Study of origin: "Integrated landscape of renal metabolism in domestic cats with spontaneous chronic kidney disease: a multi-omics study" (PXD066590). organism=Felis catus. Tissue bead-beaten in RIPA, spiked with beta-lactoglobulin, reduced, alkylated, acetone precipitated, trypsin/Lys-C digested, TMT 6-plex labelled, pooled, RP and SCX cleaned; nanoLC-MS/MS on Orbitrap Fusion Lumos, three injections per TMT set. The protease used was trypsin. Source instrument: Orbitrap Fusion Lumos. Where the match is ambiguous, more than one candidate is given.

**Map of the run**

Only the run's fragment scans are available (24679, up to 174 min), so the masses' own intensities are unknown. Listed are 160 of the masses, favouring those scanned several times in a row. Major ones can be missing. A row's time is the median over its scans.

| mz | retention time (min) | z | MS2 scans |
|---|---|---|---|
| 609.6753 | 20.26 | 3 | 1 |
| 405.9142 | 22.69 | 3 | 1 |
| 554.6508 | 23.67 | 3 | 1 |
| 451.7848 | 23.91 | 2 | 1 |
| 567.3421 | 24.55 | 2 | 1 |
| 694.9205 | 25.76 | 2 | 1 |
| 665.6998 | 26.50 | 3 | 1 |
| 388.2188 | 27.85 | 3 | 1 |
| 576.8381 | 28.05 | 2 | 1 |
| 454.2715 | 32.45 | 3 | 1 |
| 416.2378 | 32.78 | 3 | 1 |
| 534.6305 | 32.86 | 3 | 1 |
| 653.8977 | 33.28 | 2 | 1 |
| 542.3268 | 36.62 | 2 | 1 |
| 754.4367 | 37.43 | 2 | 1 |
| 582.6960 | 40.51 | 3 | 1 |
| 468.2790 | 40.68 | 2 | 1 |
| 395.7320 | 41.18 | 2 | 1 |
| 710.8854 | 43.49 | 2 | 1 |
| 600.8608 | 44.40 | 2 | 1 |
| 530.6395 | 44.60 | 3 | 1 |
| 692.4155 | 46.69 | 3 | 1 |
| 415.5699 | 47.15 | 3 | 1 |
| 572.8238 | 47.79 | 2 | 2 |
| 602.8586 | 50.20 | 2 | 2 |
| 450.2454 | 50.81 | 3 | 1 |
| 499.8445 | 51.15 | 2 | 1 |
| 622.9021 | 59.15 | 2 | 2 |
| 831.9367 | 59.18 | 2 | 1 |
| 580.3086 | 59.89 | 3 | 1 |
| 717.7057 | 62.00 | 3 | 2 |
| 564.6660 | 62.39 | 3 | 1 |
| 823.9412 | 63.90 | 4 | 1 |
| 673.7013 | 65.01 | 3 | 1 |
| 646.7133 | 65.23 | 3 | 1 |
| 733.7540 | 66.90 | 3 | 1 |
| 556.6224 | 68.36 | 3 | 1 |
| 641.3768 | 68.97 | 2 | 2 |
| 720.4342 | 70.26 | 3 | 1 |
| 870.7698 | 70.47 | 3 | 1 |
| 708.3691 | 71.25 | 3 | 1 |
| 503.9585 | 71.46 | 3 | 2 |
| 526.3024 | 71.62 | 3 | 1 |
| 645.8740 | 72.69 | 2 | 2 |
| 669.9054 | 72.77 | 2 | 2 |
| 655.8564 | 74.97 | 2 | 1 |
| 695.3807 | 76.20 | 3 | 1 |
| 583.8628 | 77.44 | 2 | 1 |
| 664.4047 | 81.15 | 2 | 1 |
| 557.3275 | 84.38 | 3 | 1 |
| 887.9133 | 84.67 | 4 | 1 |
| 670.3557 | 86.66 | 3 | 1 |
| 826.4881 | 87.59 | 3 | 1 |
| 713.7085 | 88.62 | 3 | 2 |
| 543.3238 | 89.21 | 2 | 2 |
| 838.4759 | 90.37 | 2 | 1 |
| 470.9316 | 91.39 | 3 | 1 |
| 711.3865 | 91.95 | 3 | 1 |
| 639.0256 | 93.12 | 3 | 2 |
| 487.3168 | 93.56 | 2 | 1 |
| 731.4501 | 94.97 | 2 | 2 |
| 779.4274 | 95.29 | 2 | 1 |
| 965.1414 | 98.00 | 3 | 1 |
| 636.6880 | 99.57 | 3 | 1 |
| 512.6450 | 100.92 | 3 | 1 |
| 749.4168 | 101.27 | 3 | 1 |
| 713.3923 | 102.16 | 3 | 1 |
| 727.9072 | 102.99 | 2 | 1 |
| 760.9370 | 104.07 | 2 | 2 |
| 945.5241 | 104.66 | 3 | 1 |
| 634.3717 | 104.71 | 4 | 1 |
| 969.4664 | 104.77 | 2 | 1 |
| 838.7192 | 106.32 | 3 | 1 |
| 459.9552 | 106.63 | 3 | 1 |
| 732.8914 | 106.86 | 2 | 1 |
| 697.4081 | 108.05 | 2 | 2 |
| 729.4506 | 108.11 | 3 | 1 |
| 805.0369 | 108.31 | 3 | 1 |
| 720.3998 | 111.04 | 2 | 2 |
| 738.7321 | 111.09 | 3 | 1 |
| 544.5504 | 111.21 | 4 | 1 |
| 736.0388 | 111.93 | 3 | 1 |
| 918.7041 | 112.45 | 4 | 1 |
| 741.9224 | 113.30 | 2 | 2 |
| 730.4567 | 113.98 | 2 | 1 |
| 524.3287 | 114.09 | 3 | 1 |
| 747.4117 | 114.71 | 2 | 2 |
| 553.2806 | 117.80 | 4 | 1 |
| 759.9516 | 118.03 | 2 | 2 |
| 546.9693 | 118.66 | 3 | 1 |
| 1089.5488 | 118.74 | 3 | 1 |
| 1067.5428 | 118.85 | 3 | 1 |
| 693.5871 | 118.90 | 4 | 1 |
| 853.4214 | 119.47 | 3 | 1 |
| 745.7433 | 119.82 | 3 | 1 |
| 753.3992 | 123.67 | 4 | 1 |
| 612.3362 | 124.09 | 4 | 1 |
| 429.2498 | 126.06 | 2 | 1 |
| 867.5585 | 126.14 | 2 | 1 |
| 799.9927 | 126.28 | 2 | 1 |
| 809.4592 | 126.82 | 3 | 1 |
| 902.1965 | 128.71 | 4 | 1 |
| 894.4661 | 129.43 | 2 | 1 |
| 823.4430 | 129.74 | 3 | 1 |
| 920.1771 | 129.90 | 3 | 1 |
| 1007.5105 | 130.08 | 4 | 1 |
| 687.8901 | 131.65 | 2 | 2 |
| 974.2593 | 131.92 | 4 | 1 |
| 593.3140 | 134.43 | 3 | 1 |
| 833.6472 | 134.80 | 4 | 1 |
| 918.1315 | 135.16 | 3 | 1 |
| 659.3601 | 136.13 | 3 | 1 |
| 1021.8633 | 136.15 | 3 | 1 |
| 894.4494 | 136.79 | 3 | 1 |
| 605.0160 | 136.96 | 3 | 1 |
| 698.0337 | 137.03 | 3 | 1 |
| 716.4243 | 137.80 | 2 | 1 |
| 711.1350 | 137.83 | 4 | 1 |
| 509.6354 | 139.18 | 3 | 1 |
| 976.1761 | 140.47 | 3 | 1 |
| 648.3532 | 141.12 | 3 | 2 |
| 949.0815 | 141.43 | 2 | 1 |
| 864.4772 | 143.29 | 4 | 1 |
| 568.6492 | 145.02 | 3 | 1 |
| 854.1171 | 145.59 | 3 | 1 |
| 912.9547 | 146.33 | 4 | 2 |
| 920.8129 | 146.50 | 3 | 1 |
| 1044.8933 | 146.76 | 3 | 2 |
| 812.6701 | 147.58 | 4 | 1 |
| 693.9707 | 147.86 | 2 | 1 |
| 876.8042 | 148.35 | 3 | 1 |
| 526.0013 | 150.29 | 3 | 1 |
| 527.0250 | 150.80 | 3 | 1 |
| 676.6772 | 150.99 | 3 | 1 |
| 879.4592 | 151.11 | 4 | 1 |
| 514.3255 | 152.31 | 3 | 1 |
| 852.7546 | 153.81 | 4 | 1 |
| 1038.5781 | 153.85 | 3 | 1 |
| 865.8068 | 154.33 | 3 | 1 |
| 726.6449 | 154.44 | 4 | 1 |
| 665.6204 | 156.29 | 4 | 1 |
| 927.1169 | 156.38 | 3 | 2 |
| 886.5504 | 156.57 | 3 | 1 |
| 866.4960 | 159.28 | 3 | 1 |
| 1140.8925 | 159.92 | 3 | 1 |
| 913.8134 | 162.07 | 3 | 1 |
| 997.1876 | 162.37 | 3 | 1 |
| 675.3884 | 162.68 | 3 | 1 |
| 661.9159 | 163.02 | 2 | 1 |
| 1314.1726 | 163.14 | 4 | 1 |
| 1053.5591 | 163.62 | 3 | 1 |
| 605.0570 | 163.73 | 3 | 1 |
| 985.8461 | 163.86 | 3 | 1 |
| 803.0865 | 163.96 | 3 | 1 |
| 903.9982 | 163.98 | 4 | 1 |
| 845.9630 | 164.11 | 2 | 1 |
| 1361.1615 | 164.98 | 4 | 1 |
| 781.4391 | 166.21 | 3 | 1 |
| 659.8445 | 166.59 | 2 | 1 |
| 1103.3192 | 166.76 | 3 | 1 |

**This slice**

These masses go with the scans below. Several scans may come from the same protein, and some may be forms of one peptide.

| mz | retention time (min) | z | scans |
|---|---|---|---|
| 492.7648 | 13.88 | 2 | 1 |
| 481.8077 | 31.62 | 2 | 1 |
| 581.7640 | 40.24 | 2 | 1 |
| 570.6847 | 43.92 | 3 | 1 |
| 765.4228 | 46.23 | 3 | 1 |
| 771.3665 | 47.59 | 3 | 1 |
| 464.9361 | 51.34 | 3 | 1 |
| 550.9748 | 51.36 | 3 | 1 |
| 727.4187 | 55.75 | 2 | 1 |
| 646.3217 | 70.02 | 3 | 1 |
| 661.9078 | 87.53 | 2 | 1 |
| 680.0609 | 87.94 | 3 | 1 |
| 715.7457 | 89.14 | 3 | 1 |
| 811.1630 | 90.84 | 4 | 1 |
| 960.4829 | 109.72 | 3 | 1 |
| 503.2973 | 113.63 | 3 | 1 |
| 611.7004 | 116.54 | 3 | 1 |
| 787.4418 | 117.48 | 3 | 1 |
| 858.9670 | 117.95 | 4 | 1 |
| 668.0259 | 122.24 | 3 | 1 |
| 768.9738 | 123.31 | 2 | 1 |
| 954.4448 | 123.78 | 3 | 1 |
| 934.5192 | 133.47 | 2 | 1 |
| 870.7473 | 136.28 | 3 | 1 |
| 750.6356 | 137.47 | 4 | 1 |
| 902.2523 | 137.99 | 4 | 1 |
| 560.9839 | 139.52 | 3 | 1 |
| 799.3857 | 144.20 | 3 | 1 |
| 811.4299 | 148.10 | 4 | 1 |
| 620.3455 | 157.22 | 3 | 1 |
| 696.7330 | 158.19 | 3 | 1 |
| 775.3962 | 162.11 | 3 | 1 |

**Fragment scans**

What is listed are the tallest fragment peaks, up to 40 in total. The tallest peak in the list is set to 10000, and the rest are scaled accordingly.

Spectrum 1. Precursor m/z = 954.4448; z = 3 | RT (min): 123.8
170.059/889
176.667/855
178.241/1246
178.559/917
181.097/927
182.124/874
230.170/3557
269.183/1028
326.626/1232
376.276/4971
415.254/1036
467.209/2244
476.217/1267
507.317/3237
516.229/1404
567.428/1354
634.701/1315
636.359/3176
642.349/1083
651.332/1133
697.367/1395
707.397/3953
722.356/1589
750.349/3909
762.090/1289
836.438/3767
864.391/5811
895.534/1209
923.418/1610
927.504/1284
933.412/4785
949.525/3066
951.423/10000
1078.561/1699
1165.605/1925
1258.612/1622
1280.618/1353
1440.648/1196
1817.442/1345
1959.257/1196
Proposed peptide: (+229.16)-C(+57.02)C(+57.02)SINSPPLYC(+57.02)DSEIEAEMK(+229.16)
Estimated probability: 99%
From: Vitamin D-binding protein (GC, A0ABI7XRM3)
Marked peaks: 376.276 -> y1+; 507.317 -> y2+; 636.359 -> y3+; 707.397 -> y4+; 836.438 -> y5+; 949.525 -> y6+; 1078.561 -> y7+; 1165.605 -> y8+; 1280.618 -> y9+; 1440.648 -> y10+; 750.349 -> b4+; 864.391 -> b5+; 951.423 -> b6+; 1258.612 -> b9+; 933.412 -> b6-H2O+; 722.356 -> a4+; 230.170 -> cleaved tag

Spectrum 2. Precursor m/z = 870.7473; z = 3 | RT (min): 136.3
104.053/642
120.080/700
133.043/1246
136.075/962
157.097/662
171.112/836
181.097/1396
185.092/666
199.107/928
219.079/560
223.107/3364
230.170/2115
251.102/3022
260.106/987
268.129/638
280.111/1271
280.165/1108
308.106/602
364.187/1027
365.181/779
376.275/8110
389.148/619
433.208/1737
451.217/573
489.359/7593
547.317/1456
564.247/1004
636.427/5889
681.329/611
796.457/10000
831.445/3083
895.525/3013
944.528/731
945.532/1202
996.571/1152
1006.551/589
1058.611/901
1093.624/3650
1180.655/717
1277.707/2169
Proposed peptide: SYLSMVGSC(+57.02)C(+57.02)TSPSPTVC(+57.02)FLK(+229.16)
Estimated probability: 99%
From: Vitamin D-binding protein (GC, A0ABI7XRM3)
Marked peaks: 376.275 -> y1+; 489.359 -> y2+; 636.427 -> y3+; 796.457 -> y4+; 895.525 -> y5+; 996.571 -> y6+; 1093.624 -> y7+; 547.317 -> y7++; 1180.655 -> y8+; 1277.707 -> y9+; 251.102 -> b2+; 364.187 -> b3+; 451.217 -> b4+; 681.329 -> b6+; 433.208 -> b4-H2O+; 564.247 -> b5-H2O+; 223.107 -> a2+; 157.097 -> internal VG; 171.112 -> internal PT-CO; 181.097 -> internal PT-H2O; 185.092 -> internal SP; 199.107 -> internal PT; 219.079 -> internal SM; 260.106 -> internal VC(+57.02); 280.111 -> internal C(+57.02)F-CO; 308.106 -> internal C(+57.02)F; 104.053 -> immonium M; 120.080 -> immonium F; 133.043 -> immonium C(cam); 136.075 -> immonium Y; 230.170 -> cleaved tag

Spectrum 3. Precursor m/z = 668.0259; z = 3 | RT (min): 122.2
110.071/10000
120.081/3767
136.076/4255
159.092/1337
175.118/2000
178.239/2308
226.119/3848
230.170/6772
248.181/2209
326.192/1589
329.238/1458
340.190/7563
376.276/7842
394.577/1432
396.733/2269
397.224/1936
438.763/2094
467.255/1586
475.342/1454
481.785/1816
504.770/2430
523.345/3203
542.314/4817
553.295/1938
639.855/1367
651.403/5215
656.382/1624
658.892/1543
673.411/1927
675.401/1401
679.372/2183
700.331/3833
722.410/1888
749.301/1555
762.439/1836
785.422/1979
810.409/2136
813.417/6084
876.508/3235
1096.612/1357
Proposed peptide: (+229.16)-FYC(+57.02)LPQSPQQFK(+229.16) at M+1
Estimated probability: 98%
From: Aminoacyl-transfer RNA synthetases class-II family profile domain-containing protein (DARS2, A0ABI7WC23)
Marked peaks: 376.276 -> y1+; 523.345 -> y2+; 651.403 -> y3+; 876.508 -> y5+; 438.763 -> y5++; 700.331 -> b3+; 813.417 -> b4+; 762.439 -> y4-NH3+; 785.422 -> a4+; 120.081 -> immonium F; 136.076 -> immonium Y; 230.170 -> cleaved tag

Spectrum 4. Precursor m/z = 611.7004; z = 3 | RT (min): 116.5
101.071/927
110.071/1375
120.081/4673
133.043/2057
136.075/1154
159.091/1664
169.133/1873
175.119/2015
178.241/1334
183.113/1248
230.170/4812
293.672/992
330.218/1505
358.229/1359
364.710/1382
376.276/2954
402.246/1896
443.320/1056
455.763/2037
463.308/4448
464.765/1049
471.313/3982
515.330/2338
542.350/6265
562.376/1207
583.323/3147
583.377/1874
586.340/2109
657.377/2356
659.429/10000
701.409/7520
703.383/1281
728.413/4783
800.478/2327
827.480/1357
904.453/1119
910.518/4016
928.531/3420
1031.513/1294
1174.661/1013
Proposed peptide: (+229.16)-EQVAAVTFVPVSK(+229.16)
Estimated probability: 99%
From: Selenocysteine lyase (SCLY, A0ABI7X0A7)
Marked peaks: 376.276 -> y1+; 463.308 -> y2+; 562.376 -> y3+; 659.429 -> y4+; 330.218 -> y4++; 586.340 -> b3+; 657.377 -> b4+; 728.413 -> b5+; 827.480 -> b6+; 928.531 -> b7+; 1174.661 -> b9+; 910.518 -> b7-H2O+; 101.071 -> immonium Q; 120.081 -> immonium F; 230.170 -> cleaved tag
Another precursor seems to contribute: (+229.16)-GALAC(+57.02)SNQVWILNR [z=3] - 175.119 -> y1+; 358.229 -> b2+; 402.246 -> y3+; 471.313 -> b3+; 515.330 -> y4+; 542.350 -> b4+; 701.409 -> y5+; 800.478 -> y6+; 1031.513 -> b8+

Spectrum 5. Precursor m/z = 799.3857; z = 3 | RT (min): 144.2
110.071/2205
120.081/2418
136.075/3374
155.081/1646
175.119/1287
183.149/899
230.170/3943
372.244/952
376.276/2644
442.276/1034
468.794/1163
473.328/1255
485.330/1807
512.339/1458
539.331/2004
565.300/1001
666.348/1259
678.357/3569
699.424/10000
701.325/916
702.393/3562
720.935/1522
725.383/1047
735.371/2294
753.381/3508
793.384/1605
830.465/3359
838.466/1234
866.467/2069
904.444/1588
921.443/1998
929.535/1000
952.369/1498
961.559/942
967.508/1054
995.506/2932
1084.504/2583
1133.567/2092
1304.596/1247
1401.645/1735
Proposed peptide: (+229.16)-GMFTSIEPGYYQDGEFGIR
Estimated probability: 99%
From: X-prolyl aminopeptidase 2 (XPNPEP2, A0ABI7W527)
Marked peaks: 175.119 -> y1+; 678.357 -> y6+; 793.384 -> y7+; 921.443 -> y8+; 1084.504 -> y9+; 1304.596 -> y11+; 1401.645 -> y12+; 701.325 -> y12++; 565.300 -> b3+; 666.348 -> b4+; 753.381 -> b5+; 866.467 -> b6+; 995.506 -> b7+; 735.371 -> b5-H2O+; 725.383 -> a5+; 838.466 -> a6+; 967.508 -> a7+; 155.081 -> internal PG; 120.081 -> immonium F; 136.075 -> immonium Y; 230.170 -> cleaved tag

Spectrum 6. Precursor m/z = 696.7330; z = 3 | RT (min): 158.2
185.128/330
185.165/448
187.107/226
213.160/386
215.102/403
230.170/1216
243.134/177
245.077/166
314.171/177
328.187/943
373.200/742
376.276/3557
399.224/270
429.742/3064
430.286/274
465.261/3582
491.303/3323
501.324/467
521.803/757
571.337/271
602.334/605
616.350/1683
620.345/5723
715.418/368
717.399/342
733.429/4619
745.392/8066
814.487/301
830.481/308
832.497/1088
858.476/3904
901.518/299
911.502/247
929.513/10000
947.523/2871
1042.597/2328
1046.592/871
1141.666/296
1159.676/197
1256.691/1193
Proposed peptide: (+229.16)-SLADELALVDVLEDK(+229.16)
Estimated probability: 99%
From: L-lactate dehydrogenase (LDHB, A0ABI7YQD8)
Marked peaks: 376.276 -> y1+; 491.303 -> y2+; 620.345 -> y3+; 733.429 -> y4+; 832.497 -> y5+; 947.523 -> y6+; 1046.592 -> y7+; 1159.676 -> y8+; 430.286 -> b2+; 501.324 -> b3+; 616.350 -> b4+; 745.392 -> b5+; 858.476 -> b6+; 929.513 -> b7+; 1042.597 -> b8+; 1141.666 -> b9+; 1256.691 -> b10+; 602.334 -> y3-H2O+; 715.418 -> y4-H2O+; 814.487 -> y5-H2O+; 465.261 -> y6-H2O++; 571.337 -> y8-H2O++; 911.502 -> b7-H2O+; 717.399 -> a5+; 830.481 -> a6+; 901.518 -> a7+; 185.128 -> internal LA; 185.165 -> internal LV-CO; 187.107 -> internal VD-CO; 213.160 -> internal LV; 215.102 -> internal VD; 243.134 -> internal EL; 245.077 -> internal DE; 314.171 -> internal ELA; 328.187 -> internal LVD; 399.224 -> internal ALVD; 230.170 -> cleaved tag

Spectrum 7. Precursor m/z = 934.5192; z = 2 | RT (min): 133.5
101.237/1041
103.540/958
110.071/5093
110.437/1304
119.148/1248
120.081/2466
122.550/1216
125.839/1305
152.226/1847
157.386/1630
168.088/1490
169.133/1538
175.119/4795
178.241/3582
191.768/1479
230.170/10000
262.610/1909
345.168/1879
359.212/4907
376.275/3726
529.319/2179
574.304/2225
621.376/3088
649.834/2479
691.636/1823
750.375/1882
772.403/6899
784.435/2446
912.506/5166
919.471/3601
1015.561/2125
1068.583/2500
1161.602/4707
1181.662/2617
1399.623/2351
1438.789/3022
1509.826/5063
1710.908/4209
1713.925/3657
Proposed peptide: (+229.16)-EASGLQSLTSTLYLR
Estimated probability: 90%
From: Ig-like domain-containing protein (BCAM, A0ABI7Y6U1)
Marked peaks: 175.119 -> y1+; 1181.662 -> y10+; 1438.789 -> y13+; 1509.826 -> y14+; 359.212 -> b1+; 574.304 -> b4+; 1015.561 -> b8+; 230.170 -> cleaved tag

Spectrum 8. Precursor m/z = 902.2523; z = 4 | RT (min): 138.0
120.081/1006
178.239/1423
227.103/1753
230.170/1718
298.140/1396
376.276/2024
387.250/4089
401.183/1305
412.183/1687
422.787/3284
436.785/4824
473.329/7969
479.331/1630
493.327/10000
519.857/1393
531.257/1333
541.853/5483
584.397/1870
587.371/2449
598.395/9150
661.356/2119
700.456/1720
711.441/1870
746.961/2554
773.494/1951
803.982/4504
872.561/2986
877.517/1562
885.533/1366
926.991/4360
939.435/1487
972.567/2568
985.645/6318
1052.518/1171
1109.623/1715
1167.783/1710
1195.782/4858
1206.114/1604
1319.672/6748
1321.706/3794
Proposed peptide: (+229.16)-K(+229.16)GEVLPLPEANFPSFSLPDHSNALNPK(+229.16)
Estimated probability: 99%
From: Histidine-rich glycoprotein (HRG, A0ABI7ZG80)
Marked peaks: 376.276 -> y1+; 473.329 -> y2+; 587.371 -> y3+; 700.456 -> y4+; 885.533 -> y6+; 972.567 -> y7+; 1109.623 -> y8+; 1321.706 -> y10+; 661.356 -> y10++; 926.991 -> y15++; 1206.114 -> y20++; 773.494 -> b3+; 387.250 -> b3++; 872.561 -> b4+; 436.785 -> b4++; 985.645 -> b5+; 493.327 -> b5++; 541.853 -> b6++; 1195.782 -> b7+; 598.395 -> b7++; 711.441 -> b9++; 746.961 -> b10++; 803.982 -> b11++; 877.517 -> b12++; 1167.783 -> a7+; 227.103 -> internal PE; 298.140 -> internal PEA; 412.183 -> internal PEAN; 120.081 -> immonium F; 230.170 -> cleaved tag

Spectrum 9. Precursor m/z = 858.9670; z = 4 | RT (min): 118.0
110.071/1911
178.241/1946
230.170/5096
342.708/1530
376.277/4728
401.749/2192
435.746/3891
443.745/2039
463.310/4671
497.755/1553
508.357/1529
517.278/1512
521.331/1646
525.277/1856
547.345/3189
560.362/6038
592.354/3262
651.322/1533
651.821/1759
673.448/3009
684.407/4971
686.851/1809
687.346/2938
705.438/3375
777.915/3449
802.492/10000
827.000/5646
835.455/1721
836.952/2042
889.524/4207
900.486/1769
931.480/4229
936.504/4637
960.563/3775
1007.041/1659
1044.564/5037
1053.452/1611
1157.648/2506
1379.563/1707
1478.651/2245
Proposed peptide: unassigned

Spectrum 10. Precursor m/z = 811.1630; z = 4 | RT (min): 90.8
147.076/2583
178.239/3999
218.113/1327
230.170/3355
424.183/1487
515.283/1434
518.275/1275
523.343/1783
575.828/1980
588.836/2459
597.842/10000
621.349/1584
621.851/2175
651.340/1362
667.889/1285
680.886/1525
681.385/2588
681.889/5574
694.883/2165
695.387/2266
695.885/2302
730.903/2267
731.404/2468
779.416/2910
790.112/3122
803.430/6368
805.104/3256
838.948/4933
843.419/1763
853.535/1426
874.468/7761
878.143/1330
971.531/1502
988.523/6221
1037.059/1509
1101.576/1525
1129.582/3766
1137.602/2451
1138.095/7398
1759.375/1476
Proposed peptide: (+229.16)-ALRPGQPGSTPAQDAALDPDPNPGSSPVTAQ
Estimated probability: 90%
From: 11-beta-hydroxysteroid dehydrogenase type 2 (HSD11B2, A0ABI7W842)
Marked peaks: 147.076 -> y1+; 218.113 -> y2+; 515.283 -> y5+; 843.419 -> y9+; 597.842 -> b10++; 681.889 -> b12++; 803.430 -> b14++; 838.948 -> b15++; 874.468 -> b16++; 988.523 -> b18++; 1037.059 -> b19++; 588.836 -> b10-H2O++; 424.183 -> internal PDPN; 230.170 -> cleaved tag

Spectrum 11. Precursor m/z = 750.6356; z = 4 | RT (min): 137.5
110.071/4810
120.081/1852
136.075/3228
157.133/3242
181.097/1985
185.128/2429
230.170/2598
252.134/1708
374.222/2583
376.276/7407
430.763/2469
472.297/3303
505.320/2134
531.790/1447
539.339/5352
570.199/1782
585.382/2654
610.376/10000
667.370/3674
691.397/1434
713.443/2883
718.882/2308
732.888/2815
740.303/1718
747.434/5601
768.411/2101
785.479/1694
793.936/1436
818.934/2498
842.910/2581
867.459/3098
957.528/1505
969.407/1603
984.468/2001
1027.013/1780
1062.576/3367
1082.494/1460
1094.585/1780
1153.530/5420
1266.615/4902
Proposed peptide: (+229.16)-ELLQAYGEDYIEHLHGQFLHSLR at M+2
Estimated probability: 55%
Not ruled out: (+229.16)-ELLQ(+0.98)AYGEDYIEHLHGQFLHSLR at M+1 (confidence 5%)
Deamidation and a 13C precursor both add about 1 Da.
From: 11-beta-hydroxysteroid dehydrogenase type 2 (HSD11B2, A0ABI7W842), if the peptide is right
Marked peaks (top candidate): 957.528 -> y8+; 1094.585 -> y9+; 793.936 -> y13++; 472.297 -> b2+; 585.382 -> b3+; 713.443 -> b4+; 110.071 -> immonium H; 120.081 -> immonium F; 136.075 -> immonium Y; 230.170 -> cleaved tag

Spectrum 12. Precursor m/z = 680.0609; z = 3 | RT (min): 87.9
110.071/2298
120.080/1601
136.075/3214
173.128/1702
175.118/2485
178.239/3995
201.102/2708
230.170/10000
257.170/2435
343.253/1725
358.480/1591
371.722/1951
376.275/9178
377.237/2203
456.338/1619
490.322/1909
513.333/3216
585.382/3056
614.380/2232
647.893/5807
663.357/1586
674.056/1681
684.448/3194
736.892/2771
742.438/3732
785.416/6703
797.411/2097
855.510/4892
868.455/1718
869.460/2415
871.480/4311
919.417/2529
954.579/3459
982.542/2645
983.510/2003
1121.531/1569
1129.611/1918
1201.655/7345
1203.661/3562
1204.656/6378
Proposed peptide: (+229.16)-ILEVNGVNVEGATHK(+229.16)
Estimated probability: 99%
From: Sorting nexin 27 (SNX27, A0ABI7ZBL3)
Marked peaks: 376.275 -> y1+; 513.333 -> y2+; 257.170 -> y2++; 614.380 -> y3+; 742.438 -> y5+; 371.722 -> y5++; 871.480 -> y6+; 343.253 -> b1+; 456.338 -> b2+; 585.382 -> b3+; 684.448 -> b4+; 855.510 -> b6+; 954.579 -> b7+; 674.056 -> parent-H2O+++; 110.071 -> immonium H; 230.170 -> cleaved tag

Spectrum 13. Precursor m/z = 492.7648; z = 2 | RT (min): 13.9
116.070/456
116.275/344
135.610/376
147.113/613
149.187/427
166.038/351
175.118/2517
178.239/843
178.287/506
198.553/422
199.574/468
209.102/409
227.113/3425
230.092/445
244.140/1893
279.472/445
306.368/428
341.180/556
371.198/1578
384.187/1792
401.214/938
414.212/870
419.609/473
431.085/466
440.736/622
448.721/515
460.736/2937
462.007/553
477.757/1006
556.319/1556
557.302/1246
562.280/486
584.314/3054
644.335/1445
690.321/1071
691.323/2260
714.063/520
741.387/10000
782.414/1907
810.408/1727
Proposed peptide: no reliable match

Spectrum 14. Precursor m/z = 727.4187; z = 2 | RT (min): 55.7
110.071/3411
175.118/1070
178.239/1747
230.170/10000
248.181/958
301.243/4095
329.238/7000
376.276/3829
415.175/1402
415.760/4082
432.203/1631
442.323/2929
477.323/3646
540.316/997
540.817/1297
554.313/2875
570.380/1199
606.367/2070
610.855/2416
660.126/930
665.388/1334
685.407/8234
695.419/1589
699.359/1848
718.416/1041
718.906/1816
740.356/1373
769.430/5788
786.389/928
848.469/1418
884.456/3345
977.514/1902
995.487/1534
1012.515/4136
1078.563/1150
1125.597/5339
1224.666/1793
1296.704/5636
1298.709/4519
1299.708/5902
Proposed peptide: (+229.16)-VIQDYETK(+229.16)
Estimated probability: 99%
From: Purine nucleoside phosphorylase (PNP, A0ABI7XWD4)
Marked peaks: 376.276 -> y1+; 477.323 -> y2+; 606.367 -> y3+; 769.430 -> y4+; 884.456 -> y5+; 1012.515 -> y6+; 1125.597 -> y7+; 329.238 -> b1+; 442.323 -> b2+; 570.380 -> b3+; 685.407 -> b4+; 848.469 -> b5+; 977.514 -> b6+; 1078.563 -> b7+; 995.487 -> y6-NH3+; 301.243 -> a1+; 718.416 -> parent-H2O++; 718.906 -> parent-NH3++; 230.170 -> cleaved tag

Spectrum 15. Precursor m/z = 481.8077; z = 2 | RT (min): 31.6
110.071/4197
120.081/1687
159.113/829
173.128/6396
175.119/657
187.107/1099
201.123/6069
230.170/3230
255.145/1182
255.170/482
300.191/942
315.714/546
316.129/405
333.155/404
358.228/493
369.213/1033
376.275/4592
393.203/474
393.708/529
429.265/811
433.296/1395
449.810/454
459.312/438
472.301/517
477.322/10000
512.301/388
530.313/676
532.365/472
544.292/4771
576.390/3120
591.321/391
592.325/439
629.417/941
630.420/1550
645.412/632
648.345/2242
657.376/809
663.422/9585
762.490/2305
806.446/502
Proposed peptide: not identified

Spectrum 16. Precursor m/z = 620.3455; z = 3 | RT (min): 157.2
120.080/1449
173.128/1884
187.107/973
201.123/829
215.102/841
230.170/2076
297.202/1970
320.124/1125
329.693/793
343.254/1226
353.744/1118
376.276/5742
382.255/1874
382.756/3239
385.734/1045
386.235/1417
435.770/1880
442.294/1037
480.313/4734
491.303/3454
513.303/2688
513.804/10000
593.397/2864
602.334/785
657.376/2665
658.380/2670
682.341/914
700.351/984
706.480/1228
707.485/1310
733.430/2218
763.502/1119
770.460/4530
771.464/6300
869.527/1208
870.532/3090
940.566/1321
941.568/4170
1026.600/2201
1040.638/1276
Relative to scan 6, this peptide measures about 229.16 Da lighter. Recurring here: that scan's y1+, y2+ and y4+. Moved by the same mass: scan 6's b2+ to 201.123, b7+ to 700.351.
Proposed peptide: SLADELALVDVLEDK(+229.16)
Estimated probability: 90%
From: L-lactate dehydrogenase (LDHB, A0ABI7YQD8)
Marked peaks: 376.276 -> y1+; 491.303 -> y2+; 733.430 -> y4+; 201.123 -> b2+; 700.351 -> b7+; 602.334 -> y3-H2O+; 682.341 -> b7-H2O+; 173.128 -> a2+; 230.170 -> cleaved tag

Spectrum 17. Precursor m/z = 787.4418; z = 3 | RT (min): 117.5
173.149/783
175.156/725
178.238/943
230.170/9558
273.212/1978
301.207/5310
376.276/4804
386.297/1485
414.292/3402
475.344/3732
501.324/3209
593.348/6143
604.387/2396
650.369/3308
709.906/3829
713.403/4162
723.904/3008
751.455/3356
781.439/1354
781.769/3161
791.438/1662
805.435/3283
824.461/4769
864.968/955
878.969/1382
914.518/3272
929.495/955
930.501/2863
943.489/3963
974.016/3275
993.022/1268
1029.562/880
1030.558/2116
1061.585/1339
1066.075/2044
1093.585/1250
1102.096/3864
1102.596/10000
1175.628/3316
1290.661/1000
Proposed peptide: (+229.16)-AISPDK(+229.16)DNFYFEVK(+229.16)
Estimated probability: 99%
From: proton-translocating NAD(P)(+) transhydrogenase (NNT, A0ABI7ZK95)
Marked peaks: 376.276 -> y1+; 475.344 -> y2+; 604.387 -> y3+; 751.455 -> y4+; 914.518 -> y5+; 1061.585 -> y6+; 1175.628 -> y7+; 1290.661 -> y8+; 824.461 -> y9++; 930.501 -> y11++; 974.016 -> y12++; 1030.558 -> y13++; 301.207 -> b1+; 414.292 -> b2+; 501.324 -> b3+; 713.403 -> b5+; 593.348 -> b7++; 650.369 -> b8++; 723.904 -> b9++; 805.435 -> b10++; 878.969 -> b11++; 943.489 -> b12++; 993.022 -> b13++; 273.212 -> a1+; 386.297 -> a2+; 781.439 -> parent-H2O+++; 781.769 -> parent-NH3+++; 230.170 -> cleaved tag

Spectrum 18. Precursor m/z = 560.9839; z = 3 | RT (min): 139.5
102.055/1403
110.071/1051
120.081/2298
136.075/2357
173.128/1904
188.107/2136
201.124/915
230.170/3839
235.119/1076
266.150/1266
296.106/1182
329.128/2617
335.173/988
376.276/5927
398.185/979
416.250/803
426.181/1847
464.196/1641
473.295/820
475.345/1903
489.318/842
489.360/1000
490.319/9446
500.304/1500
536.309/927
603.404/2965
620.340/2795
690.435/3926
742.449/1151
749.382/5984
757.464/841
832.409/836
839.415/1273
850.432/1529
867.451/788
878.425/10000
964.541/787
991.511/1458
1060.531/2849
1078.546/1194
Proposed peptide: (+229.16)-WGFEELSLNK(+229.16)
Estimated probability: 99%
From: Lysophospholipid acyltransferase 5 (LPCAT3, A0ABI7YNI5)
Marked peaks: 376.276 -> y1+; 490.319 -> y2+; 603.404 -> y3+; 690.435 -> y4+; 416.250 -> b1+; 620.340 -> b3+; 749.382 -> b4+; 878.425 -> b5+; 991.511 -> b6+; 1078.546 -> b7+; 473.295 -> y2-NH3+; 1060.531 -> b7-H2O+; 850.432 -> a5+; 173.128 -> internal LS-CO; 201.124 -> internal LS; 102.055 -> immonium E; 120.081 -> immonium F; 230.170 -> cleaved tag

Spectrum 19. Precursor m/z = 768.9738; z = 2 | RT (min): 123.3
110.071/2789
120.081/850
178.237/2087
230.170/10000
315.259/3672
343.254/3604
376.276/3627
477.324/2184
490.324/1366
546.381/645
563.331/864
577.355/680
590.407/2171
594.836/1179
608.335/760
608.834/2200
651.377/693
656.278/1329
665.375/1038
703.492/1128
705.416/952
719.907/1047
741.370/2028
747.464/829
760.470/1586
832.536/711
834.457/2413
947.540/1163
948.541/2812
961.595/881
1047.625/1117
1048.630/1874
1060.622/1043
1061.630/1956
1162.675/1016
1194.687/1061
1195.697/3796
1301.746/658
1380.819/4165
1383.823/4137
Proposed peptide: (+229.16)-IFSQEILTK(+229.16)
Estimated probability: 99%
From: Prenylcysteine oxidase 1 (PCYOX1, A0ABI7X930)
Marked peaks: 376.276 -> y1+; 477.324 -> y2+; 590.407 -> y3+; 703.492 -> y4+; 832.536 -> y5+; 1047.625 -> y7+; 1194.687 -> y8+; 343.254 -> b1+; 490.324 -> b2+; 577.355 -> b3+; 705.416 -> b4+; 834.457 -> b5+; 947.540 -> b6+; 1060.622 -> b7+; 315.259 -> a1+; 120.081 -> immonium F; 230.170 -> cleaved tag

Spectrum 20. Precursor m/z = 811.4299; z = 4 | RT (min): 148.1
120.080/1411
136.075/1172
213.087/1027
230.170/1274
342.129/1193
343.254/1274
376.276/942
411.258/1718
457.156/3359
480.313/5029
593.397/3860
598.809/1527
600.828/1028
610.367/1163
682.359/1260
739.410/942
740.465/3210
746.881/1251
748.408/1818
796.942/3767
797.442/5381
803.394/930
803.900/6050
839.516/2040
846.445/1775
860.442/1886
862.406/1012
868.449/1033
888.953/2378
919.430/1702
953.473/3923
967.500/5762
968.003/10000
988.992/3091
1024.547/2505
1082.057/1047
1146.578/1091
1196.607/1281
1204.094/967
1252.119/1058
Proposed peptide: (+229.16)-LHLFPDEDIPEDIRENLVEELPQPR
Estimated probability: 90%
From: Mitochondrial ribosomal protein L13 (MRPL13, A0ABI7XYK1)
Marked peaks: 610.367 -> y5+; 739.410 -> y6+; 868.449 -> y7+; 796.942 -> y13++; 967.500 -> y16++; 1252.119 -> y21++; 343.254 -> b1+; 480.313 -> b2+; 593.397 -> b3+; 740.465 -> b4+; 1196.607 -> b8+; 598.809 -> b8++; 1082.057 -> b16++; 342.129 -> internal PDE; 457.156 -> internal PDED; 120.080 -> immonium F; 230.170 -> cleaved tag; 797.442 -> y13++ isotope; 968.003 -> y16++ isotope

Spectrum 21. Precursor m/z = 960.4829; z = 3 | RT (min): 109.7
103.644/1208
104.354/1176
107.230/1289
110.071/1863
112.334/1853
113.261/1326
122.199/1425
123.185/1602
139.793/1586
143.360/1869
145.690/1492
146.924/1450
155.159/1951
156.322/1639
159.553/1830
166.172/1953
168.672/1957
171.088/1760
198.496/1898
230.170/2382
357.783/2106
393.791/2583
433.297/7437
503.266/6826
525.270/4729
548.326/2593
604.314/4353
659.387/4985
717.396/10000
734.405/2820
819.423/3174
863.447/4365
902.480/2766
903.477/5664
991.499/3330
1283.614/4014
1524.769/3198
Proposed peptide: none found

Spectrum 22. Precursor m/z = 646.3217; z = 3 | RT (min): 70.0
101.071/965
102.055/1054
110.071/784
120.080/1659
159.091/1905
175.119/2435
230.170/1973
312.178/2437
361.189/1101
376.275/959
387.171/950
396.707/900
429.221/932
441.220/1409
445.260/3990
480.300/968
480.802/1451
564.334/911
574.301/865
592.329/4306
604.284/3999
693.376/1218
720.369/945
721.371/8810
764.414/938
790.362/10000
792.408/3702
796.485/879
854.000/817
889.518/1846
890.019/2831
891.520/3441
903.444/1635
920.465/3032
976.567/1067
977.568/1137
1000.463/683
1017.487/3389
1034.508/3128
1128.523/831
Proposed peptide: (+229.16)-SQFEAQNIWYEHR
Estimated probability: 99%
From: Isocitrate dehydrogenase [NADP] (IDH1, A0ABI7YFB6)
Marked peaks: 175.119 -> y1+; 312.178 -> y2+; 441.220 -> y3+; 604.284 -> y4+; 790.362 -> y5+; 903.444 -> y6+; 1017.487 -> y7+; 445.260 -> b2+; 592.329 -> b3+; 721.371 -> b4+; 792.408 -> b5+; 920.465 -> b6+; 1034.508 -> b7+; 387.171 -> y5-NH3++; 1000.463 -> y7-NH3+; 1128.523 -> y8-NH3+; 564.334 -> a3+; 693.376 -> a4+; 764.414 -> a5+; 101.071 -> immonium Q; 102.055 -> immonium E; 110.071 -> immonium H; 120.080 -> immonium F; 159.091 -> immonium W; 230.170 -> cleaved tag

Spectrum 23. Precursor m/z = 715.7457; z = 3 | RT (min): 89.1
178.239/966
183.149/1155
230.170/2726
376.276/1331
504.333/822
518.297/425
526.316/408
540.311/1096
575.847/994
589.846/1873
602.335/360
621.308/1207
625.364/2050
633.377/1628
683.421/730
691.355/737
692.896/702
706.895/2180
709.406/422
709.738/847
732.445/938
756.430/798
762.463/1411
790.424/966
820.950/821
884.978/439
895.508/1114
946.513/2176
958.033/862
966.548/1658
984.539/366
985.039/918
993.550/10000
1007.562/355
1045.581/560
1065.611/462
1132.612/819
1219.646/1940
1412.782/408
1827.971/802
Proposed peptide: none found
Part of the spectrum fits: (+229.16)-FEDK(+229.16)TVAYVEQK(+229.16) [z=3] - 376.276 -> y1+; 504.333 -> y2+; 621.308 -> b3+; 633.377 -> y3+; 732.445 -> y4+; 895.508 -> y5+; 966.548 -> y6+; 1065.611 -> y7+; 1412.782 -> b8+

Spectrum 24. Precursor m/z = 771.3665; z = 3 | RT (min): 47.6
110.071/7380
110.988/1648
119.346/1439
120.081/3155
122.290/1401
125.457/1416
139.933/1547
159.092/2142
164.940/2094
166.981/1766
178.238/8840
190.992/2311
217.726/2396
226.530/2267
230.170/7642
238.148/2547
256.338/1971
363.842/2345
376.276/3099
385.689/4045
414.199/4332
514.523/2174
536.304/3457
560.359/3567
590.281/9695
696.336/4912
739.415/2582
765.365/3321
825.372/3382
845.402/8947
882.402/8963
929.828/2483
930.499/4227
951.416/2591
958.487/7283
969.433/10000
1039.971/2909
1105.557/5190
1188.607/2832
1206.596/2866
Proposed peptide: (+229.16)-EAC(+57.02)PTGLFTHSGEC(+57.02)C(+57.02)K(+229.16)
Estimated probability: 99%
From: Nerve growth factor receptor (NGFR, A0ABI8A5A7)
Marked peaks: 376.276 -> y1+; 536.304 -> y2+; 696.336 -> y3+; 825.372 -> y4+; 882.402 -> y5+; 969.433 -> y6+; 590.281 -> b3+; 845.402 -> b6+; 958.487 -> b7+; 1105.557 -> b8+; 1206.596 -> b9+; 951.416 -> y6-H2O+; 765.365 -> parent-H2O+++; 110.071 -> immonium H; 120.081 -> immonium F; 230.170 -> cleaved tag

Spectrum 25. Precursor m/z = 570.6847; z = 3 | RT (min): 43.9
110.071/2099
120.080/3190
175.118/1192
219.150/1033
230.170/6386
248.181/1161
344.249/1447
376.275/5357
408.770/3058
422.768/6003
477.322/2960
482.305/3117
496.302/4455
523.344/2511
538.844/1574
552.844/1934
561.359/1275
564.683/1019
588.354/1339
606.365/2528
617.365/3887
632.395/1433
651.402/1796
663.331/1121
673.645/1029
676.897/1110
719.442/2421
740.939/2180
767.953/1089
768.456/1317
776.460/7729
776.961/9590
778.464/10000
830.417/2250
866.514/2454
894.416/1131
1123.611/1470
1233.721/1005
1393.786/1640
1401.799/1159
Proposed peptide: (+229.16)-K(+229.16)QEFLETK(+229.16)
Estimated probability: 99%
From: Charged multivesicular body protein 4B (CHMP4B, A0ABI8A9Z4)
Marked peaks: 376.275 -> y1+; 477.322 -> y2+; 606.365 -> y3+; 719.442 -> y4+; 866.514 -> y5+; 1123.611 -> y7+; 422.768 -> b3++; 496.302 -> b4++; 552.844 -> b5++; 1233.721 -> b6+; 617.365 -> b6++; 588.354 -> y3-H2O+; 564.683 -> parent-H2O+++; 120.080 -> immonium F; 230.170 -> cleaved tag

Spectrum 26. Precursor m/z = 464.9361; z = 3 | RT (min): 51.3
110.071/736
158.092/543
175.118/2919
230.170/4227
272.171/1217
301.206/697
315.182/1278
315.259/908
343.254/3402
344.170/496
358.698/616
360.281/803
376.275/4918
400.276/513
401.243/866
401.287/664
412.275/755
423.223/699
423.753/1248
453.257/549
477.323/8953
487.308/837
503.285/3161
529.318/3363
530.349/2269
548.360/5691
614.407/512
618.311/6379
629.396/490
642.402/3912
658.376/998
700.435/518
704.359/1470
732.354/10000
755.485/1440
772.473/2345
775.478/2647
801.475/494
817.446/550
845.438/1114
Proposed peptide: (+229.16)-IC(+57.02)DNLATK(+229.16)
Estimated probability: 99%
From: Vitamin D-binding protein (GC, A0ABI7XRM3)
Marked peaks: 376.275 -> y1+; 477.323 -> y2+; 548.360 -> y3+; 343.254 -> b1+; 503.285 -> b2+; 618.311 -> b3+; 732.354 -> b4+; 845.438 -> b5+; 530.349 -> y3-H2O+; 315.259 -> a1+; 704.359 -> a4+; 817.446 -> a5+; 230.170 -> cleaved tag

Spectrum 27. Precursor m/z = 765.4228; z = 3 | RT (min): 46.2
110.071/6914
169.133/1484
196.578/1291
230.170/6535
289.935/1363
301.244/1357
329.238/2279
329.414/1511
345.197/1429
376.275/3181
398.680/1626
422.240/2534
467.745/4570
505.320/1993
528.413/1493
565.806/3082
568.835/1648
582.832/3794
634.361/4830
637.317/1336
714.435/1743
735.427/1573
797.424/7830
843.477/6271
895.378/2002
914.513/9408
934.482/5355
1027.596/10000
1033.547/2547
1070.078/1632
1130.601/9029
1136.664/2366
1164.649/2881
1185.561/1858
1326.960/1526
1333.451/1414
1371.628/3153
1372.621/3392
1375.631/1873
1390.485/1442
Proposed peptide: (+229.16)-VLGSQEALHPVHYEEK(+229.16)
Estimated probability: 99%
From: Amine oxidase (MAOA, A0ABI7VU70)
Marked peaks: 376.275 -> y1+; 505.320 -> y2+; 634.361 -> y3+; 797.424 -> y4+; 934.482 -> y5+; 467.745 -> y5++; 1033.547 -> y6+; 1130.601 -> y7+; 565.806 -> y7++; 329.238 -> b1+; 714.435 -> b5+; 843.477 -> b6+; 914.513 -> b7+; 1027.596 -> b8+; 1164.649 -> b9+; 582.832 -> b9++; 301.244 -> a1+; 1136.664 -> a9+; 110.071 -> immonium H; 230.170 -> cleaved tag

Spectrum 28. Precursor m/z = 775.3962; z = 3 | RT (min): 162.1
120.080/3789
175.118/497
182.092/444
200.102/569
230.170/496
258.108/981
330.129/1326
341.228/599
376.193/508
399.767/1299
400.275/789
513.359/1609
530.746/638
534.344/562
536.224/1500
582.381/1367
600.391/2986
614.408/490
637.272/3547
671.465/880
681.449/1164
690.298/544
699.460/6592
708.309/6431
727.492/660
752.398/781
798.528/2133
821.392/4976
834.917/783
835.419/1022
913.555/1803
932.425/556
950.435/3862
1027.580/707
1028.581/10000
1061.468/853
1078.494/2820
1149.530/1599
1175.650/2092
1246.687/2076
Proposed peptide: (+229.16)-GILSVVDDFAQEIATC(+57.02)NSR
Estimated probability: 99%
From: Ig-like domain-containing protein (BCAM, A0ABI7Y6U1)
Marked peaks: 175.118 -> y1+; 376.193 -> y3+; 536.224 -> y4+; 637.272 -> y5+; 708.309 -> y6+; 821.392 -> y7+; 950.435 -> y8+; 1078.494 -> y9+; 1149.530 -> y10+; 400.275 -> b2+; 513.359 -> b3+; 600.391 -> b4+; 699.460 -> b5+; 798.528 -> b6+; 913.555 -> b7+; 1028.581 -> b8+; 1175.650 -> b9+; 1246.687 -> b10+; 690.298 -> y6-H2O+; 932.425 -> y8-H2O+; 1061.468 -> y9-NH3+; 530.746 -> y9-H2O++; 582.381 -> b4-H2O+; 681.449 -> b5-H2O+; 671.465 -> a5+; 200.102 -> internal AQ; 258.108 -> internal QE; 330.129 -> internal VDD; 120.080 -> immonium F; 230.170 -> cleaved tag

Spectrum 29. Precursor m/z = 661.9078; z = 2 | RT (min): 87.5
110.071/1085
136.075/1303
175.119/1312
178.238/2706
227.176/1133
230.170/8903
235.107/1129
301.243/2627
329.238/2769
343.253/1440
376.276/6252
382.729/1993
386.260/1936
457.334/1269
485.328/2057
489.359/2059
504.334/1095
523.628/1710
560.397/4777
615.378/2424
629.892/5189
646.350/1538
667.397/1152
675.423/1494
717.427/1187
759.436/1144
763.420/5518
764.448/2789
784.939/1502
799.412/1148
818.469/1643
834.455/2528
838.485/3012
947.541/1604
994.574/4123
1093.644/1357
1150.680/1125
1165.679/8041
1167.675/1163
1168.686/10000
Proposed peptide: (+229.16)-VGVYDALK(+229.16)
Estimated probability: 99%
From: Malate dehydrogenase, cytoplasmic (MDH1, Q7YRU4)
Marked peaks: 376.276 -> y1+; 489.359 -> y2+; 560.397 -> y3+; 675.423 -> y4+; 838.485 -> y5+; 994.574 -> y7+; 329.238 -> b1+; 386.260 -> b2+; 485.328 -> b3+; 763.420 -> b5+; 834.455 -> b6+; 947.541 -> b7+; 301.243 -> a1+; 457.334 -> a3+; 136.075 -> immonium Y; 230.170 -> cleaved tag

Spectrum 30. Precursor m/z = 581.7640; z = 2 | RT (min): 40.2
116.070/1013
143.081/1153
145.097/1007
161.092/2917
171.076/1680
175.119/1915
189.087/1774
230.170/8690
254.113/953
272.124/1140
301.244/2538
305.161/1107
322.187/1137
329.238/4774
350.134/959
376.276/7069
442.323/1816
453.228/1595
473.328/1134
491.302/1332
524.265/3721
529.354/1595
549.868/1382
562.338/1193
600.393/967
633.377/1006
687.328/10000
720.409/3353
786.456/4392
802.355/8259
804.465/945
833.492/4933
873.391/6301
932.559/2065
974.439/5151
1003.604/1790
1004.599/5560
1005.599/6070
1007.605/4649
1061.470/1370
Proposed peptide: none found
Part of the spectrum fits: (+229.16)-VLSAADK(+229.16) [z=2] - 376.276 -> y1+; 442.323 -> b2+; 491.302 -> y2+; 529.354 -> b3+; 562.338 -> y3+; 600.393 -> b4+; 633.377 -> y4+; 720.409 -> y5+; 786.456 -> b6+; 833.492 -> y6+

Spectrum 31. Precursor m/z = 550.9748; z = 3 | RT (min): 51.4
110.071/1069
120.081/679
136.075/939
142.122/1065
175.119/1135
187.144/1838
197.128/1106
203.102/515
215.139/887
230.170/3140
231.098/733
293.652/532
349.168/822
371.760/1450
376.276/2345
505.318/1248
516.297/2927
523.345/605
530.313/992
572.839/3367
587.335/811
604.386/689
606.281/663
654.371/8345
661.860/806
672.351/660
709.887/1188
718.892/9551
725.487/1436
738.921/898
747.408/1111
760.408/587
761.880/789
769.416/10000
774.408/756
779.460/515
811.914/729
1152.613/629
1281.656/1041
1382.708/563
Proposed peptide: ITEYLC(+57.02)EPLRK(+229.16)
Estimated probability: 99%
From: AP complex subunit beta (AP2B1, A0ABI7YT77)
Marked peaks: 376.276 -> y1+; 371.760 -> y4++; 516.297 -> y6++; 572.839 -> y7++; 654.371 -> y8++; 718.892 -> y9++; 769.416 -> y10++; 215.139 -> b2+; 725.487 -> y4-NH3+; 709.887 -> y9-H2O++; 760.408 -> y10-H2O++; 197.128 -> b2-H2O+; 187.144 -> a2+; 203.102 -> internal TE-CO; 231.098 -> internal TE; 136.075 -> immonium Y; 230.170 -> cleaved tag

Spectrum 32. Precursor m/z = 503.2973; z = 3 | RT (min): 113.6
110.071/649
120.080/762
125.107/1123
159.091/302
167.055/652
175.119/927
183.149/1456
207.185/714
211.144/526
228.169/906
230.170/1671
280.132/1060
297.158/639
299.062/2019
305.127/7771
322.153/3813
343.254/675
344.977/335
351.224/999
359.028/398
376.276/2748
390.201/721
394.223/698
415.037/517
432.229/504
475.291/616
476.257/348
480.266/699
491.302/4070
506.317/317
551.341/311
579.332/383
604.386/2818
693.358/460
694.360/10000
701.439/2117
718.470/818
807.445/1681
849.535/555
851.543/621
Proposed peptide: (+229.16)-YSVDIPLDK(+229.16)
Estimated probability: 99%
From: 60S ribosomal protein L27 (RPL27, A0ABI7WPE6)
Marked peaks: 376.276 -> y1+; 491.302 -> y2+; 604.386 -> y3+; 701.439 -> y4+; 351.224 -> y4++; 480.266 -> b2+; 579.332 -> b3+; 694.360 -> b4+; 807.445 -> b5+; 551.341 -> a3+; 183.149 -> internal IP-CO; 211.144 -> internal IP; 230.170 -> cleaved tag

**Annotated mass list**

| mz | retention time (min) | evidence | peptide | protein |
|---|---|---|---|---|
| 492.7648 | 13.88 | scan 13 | unknown | - |
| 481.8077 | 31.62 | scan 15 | unknown | - |
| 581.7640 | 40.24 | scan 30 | unknown | - |
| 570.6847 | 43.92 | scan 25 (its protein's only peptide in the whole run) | (+229.16)-K(+229.16)QEFLETK(+229.16) | CHMP4B (rests on one peptide) |
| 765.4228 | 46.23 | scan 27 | (+229.16)-VLGSQEALHPVHYEEK(+229.16) | MAOA |
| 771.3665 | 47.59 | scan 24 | (+229.16)-EAC(+57.02)PTGLFTHSGEC(+57.02)C(+57.02)K(+229.16) | NGFR |
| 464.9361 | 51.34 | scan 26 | (+229.16)-IC(+57.02)DNLATK(+229.16) | Vitamin D-binding protein (A0ABI7XRM3) |
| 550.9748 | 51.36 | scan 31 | ITEYLC(+57.02)EPLRK(+229.16) | AP2B1 |
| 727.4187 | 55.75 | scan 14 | (+229.16)-VIQDYETK(+229.16) | PNP |
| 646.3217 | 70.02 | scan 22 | (+229.16)-SQFEAQNIWYEHR | IDH1 |
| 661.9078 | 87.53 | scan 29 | (+229.16)-VGVYDALK(+229.16) | MDH1 |
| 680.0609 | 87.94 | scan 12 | (+229.16)-ILEVNGVNVEGATHK(+229.16) | SNX27 |
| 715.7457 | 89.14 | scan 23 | unknown | - |
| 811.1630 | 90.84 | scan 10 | (+229.16)-ALRPGQPGSTPAQDAALDPDPNPGSSPVTAQ | HSD11B2 |
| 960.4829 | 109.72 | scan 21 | unknown | - |
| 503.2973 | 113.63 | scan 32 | (+229.16)-YSVDIPLDK(+229.16) | RPL27 |
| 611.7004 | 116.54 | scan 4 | (+229.16)-EQVAAVTFVPVSK(+229.16) | SCLY |
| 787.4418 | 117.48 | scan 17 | (+229.16)-AISPDK(+229.16)DNFYFEVK(+229.16) | NNT |
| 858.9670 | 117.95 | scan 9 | unknown | - |
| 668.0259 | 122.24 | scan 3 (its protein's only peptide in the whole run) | (+229.16)-FYC(+57.02)LPQSPQQFK(+229.16) at M+1 | DARS2 (rests on one peptide) |
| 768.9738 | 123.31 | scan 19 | (+229.16)-IFSQEILTK(+229.16) | PCYOX1 |
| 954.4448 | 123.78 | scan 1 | (+229.16)-C(+57.02)C(+57.02)SINSPPLYC(+57.02)DSEIEAEMK(+229.16) | Vitamin D-binding protein (A0ABI7XRM3) |
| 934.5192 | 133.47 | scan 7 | (+229.16)-EASGLQSLTSTLYLR | BCAM |
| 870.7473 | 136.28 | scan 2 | SYLSMVGSC(+57.02)C(+57.02)TSPSPTVC(+57.02)FLK(+229.16) | Vitamin D-binding protein (A0ABI7XRM3) |
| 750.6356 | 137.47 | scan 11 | (+229.16)-ELLQAYGEDYIEHLHGQFLHSLR at M+2 (uncertain) | HSD11B2, if the peptide is right |
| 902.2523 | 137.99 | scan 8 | (+229.16)-K(+229.16)GEVLPLPEANFPSFSLPDHSNALNPK(+229.16) | HRG |
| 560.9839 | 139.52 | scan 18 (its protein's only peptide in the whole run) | (+229.16)-WGFEELSLNK(+229.16) | LPCAT3 (rests on one peptide) |
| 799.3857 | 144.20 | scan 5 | (+229.16)-GMFTSIEPGYYQDGEFGIR | XPNPEP2 |
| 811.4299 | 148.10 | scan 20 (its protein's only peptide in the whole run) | (+229.16)-LHLFPDEDIPEDIRENLVEELPQPR | MRPL13 (rests on one peptide) |
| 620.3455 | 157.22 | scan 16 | SLADELALVDVLEDK(+229.16) | LDHB |
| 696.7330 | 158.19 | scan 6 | (+229.16)-SLADELALVDVLEDK(+229.16) | LDHB |
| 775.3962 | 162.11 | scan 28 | (+229.16)-GILSVVDDFAQEIATC(+57.02)NSR | BCAM |

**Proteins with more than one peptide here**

- Scans 1, 2 and 26: 3 peptides of Vitamin D-binding protein (GC, A0ABI7XRM3). These scans cover residues 181-201, 285-292 and 452-471 of its 474 residues.
- Scans 7 and 28: 2 peptides of Ig-like domain-containing protein (BCAM, A0ABI7Y6U1). These scans cover residues 150-168 and 204-218 of its 621 residues.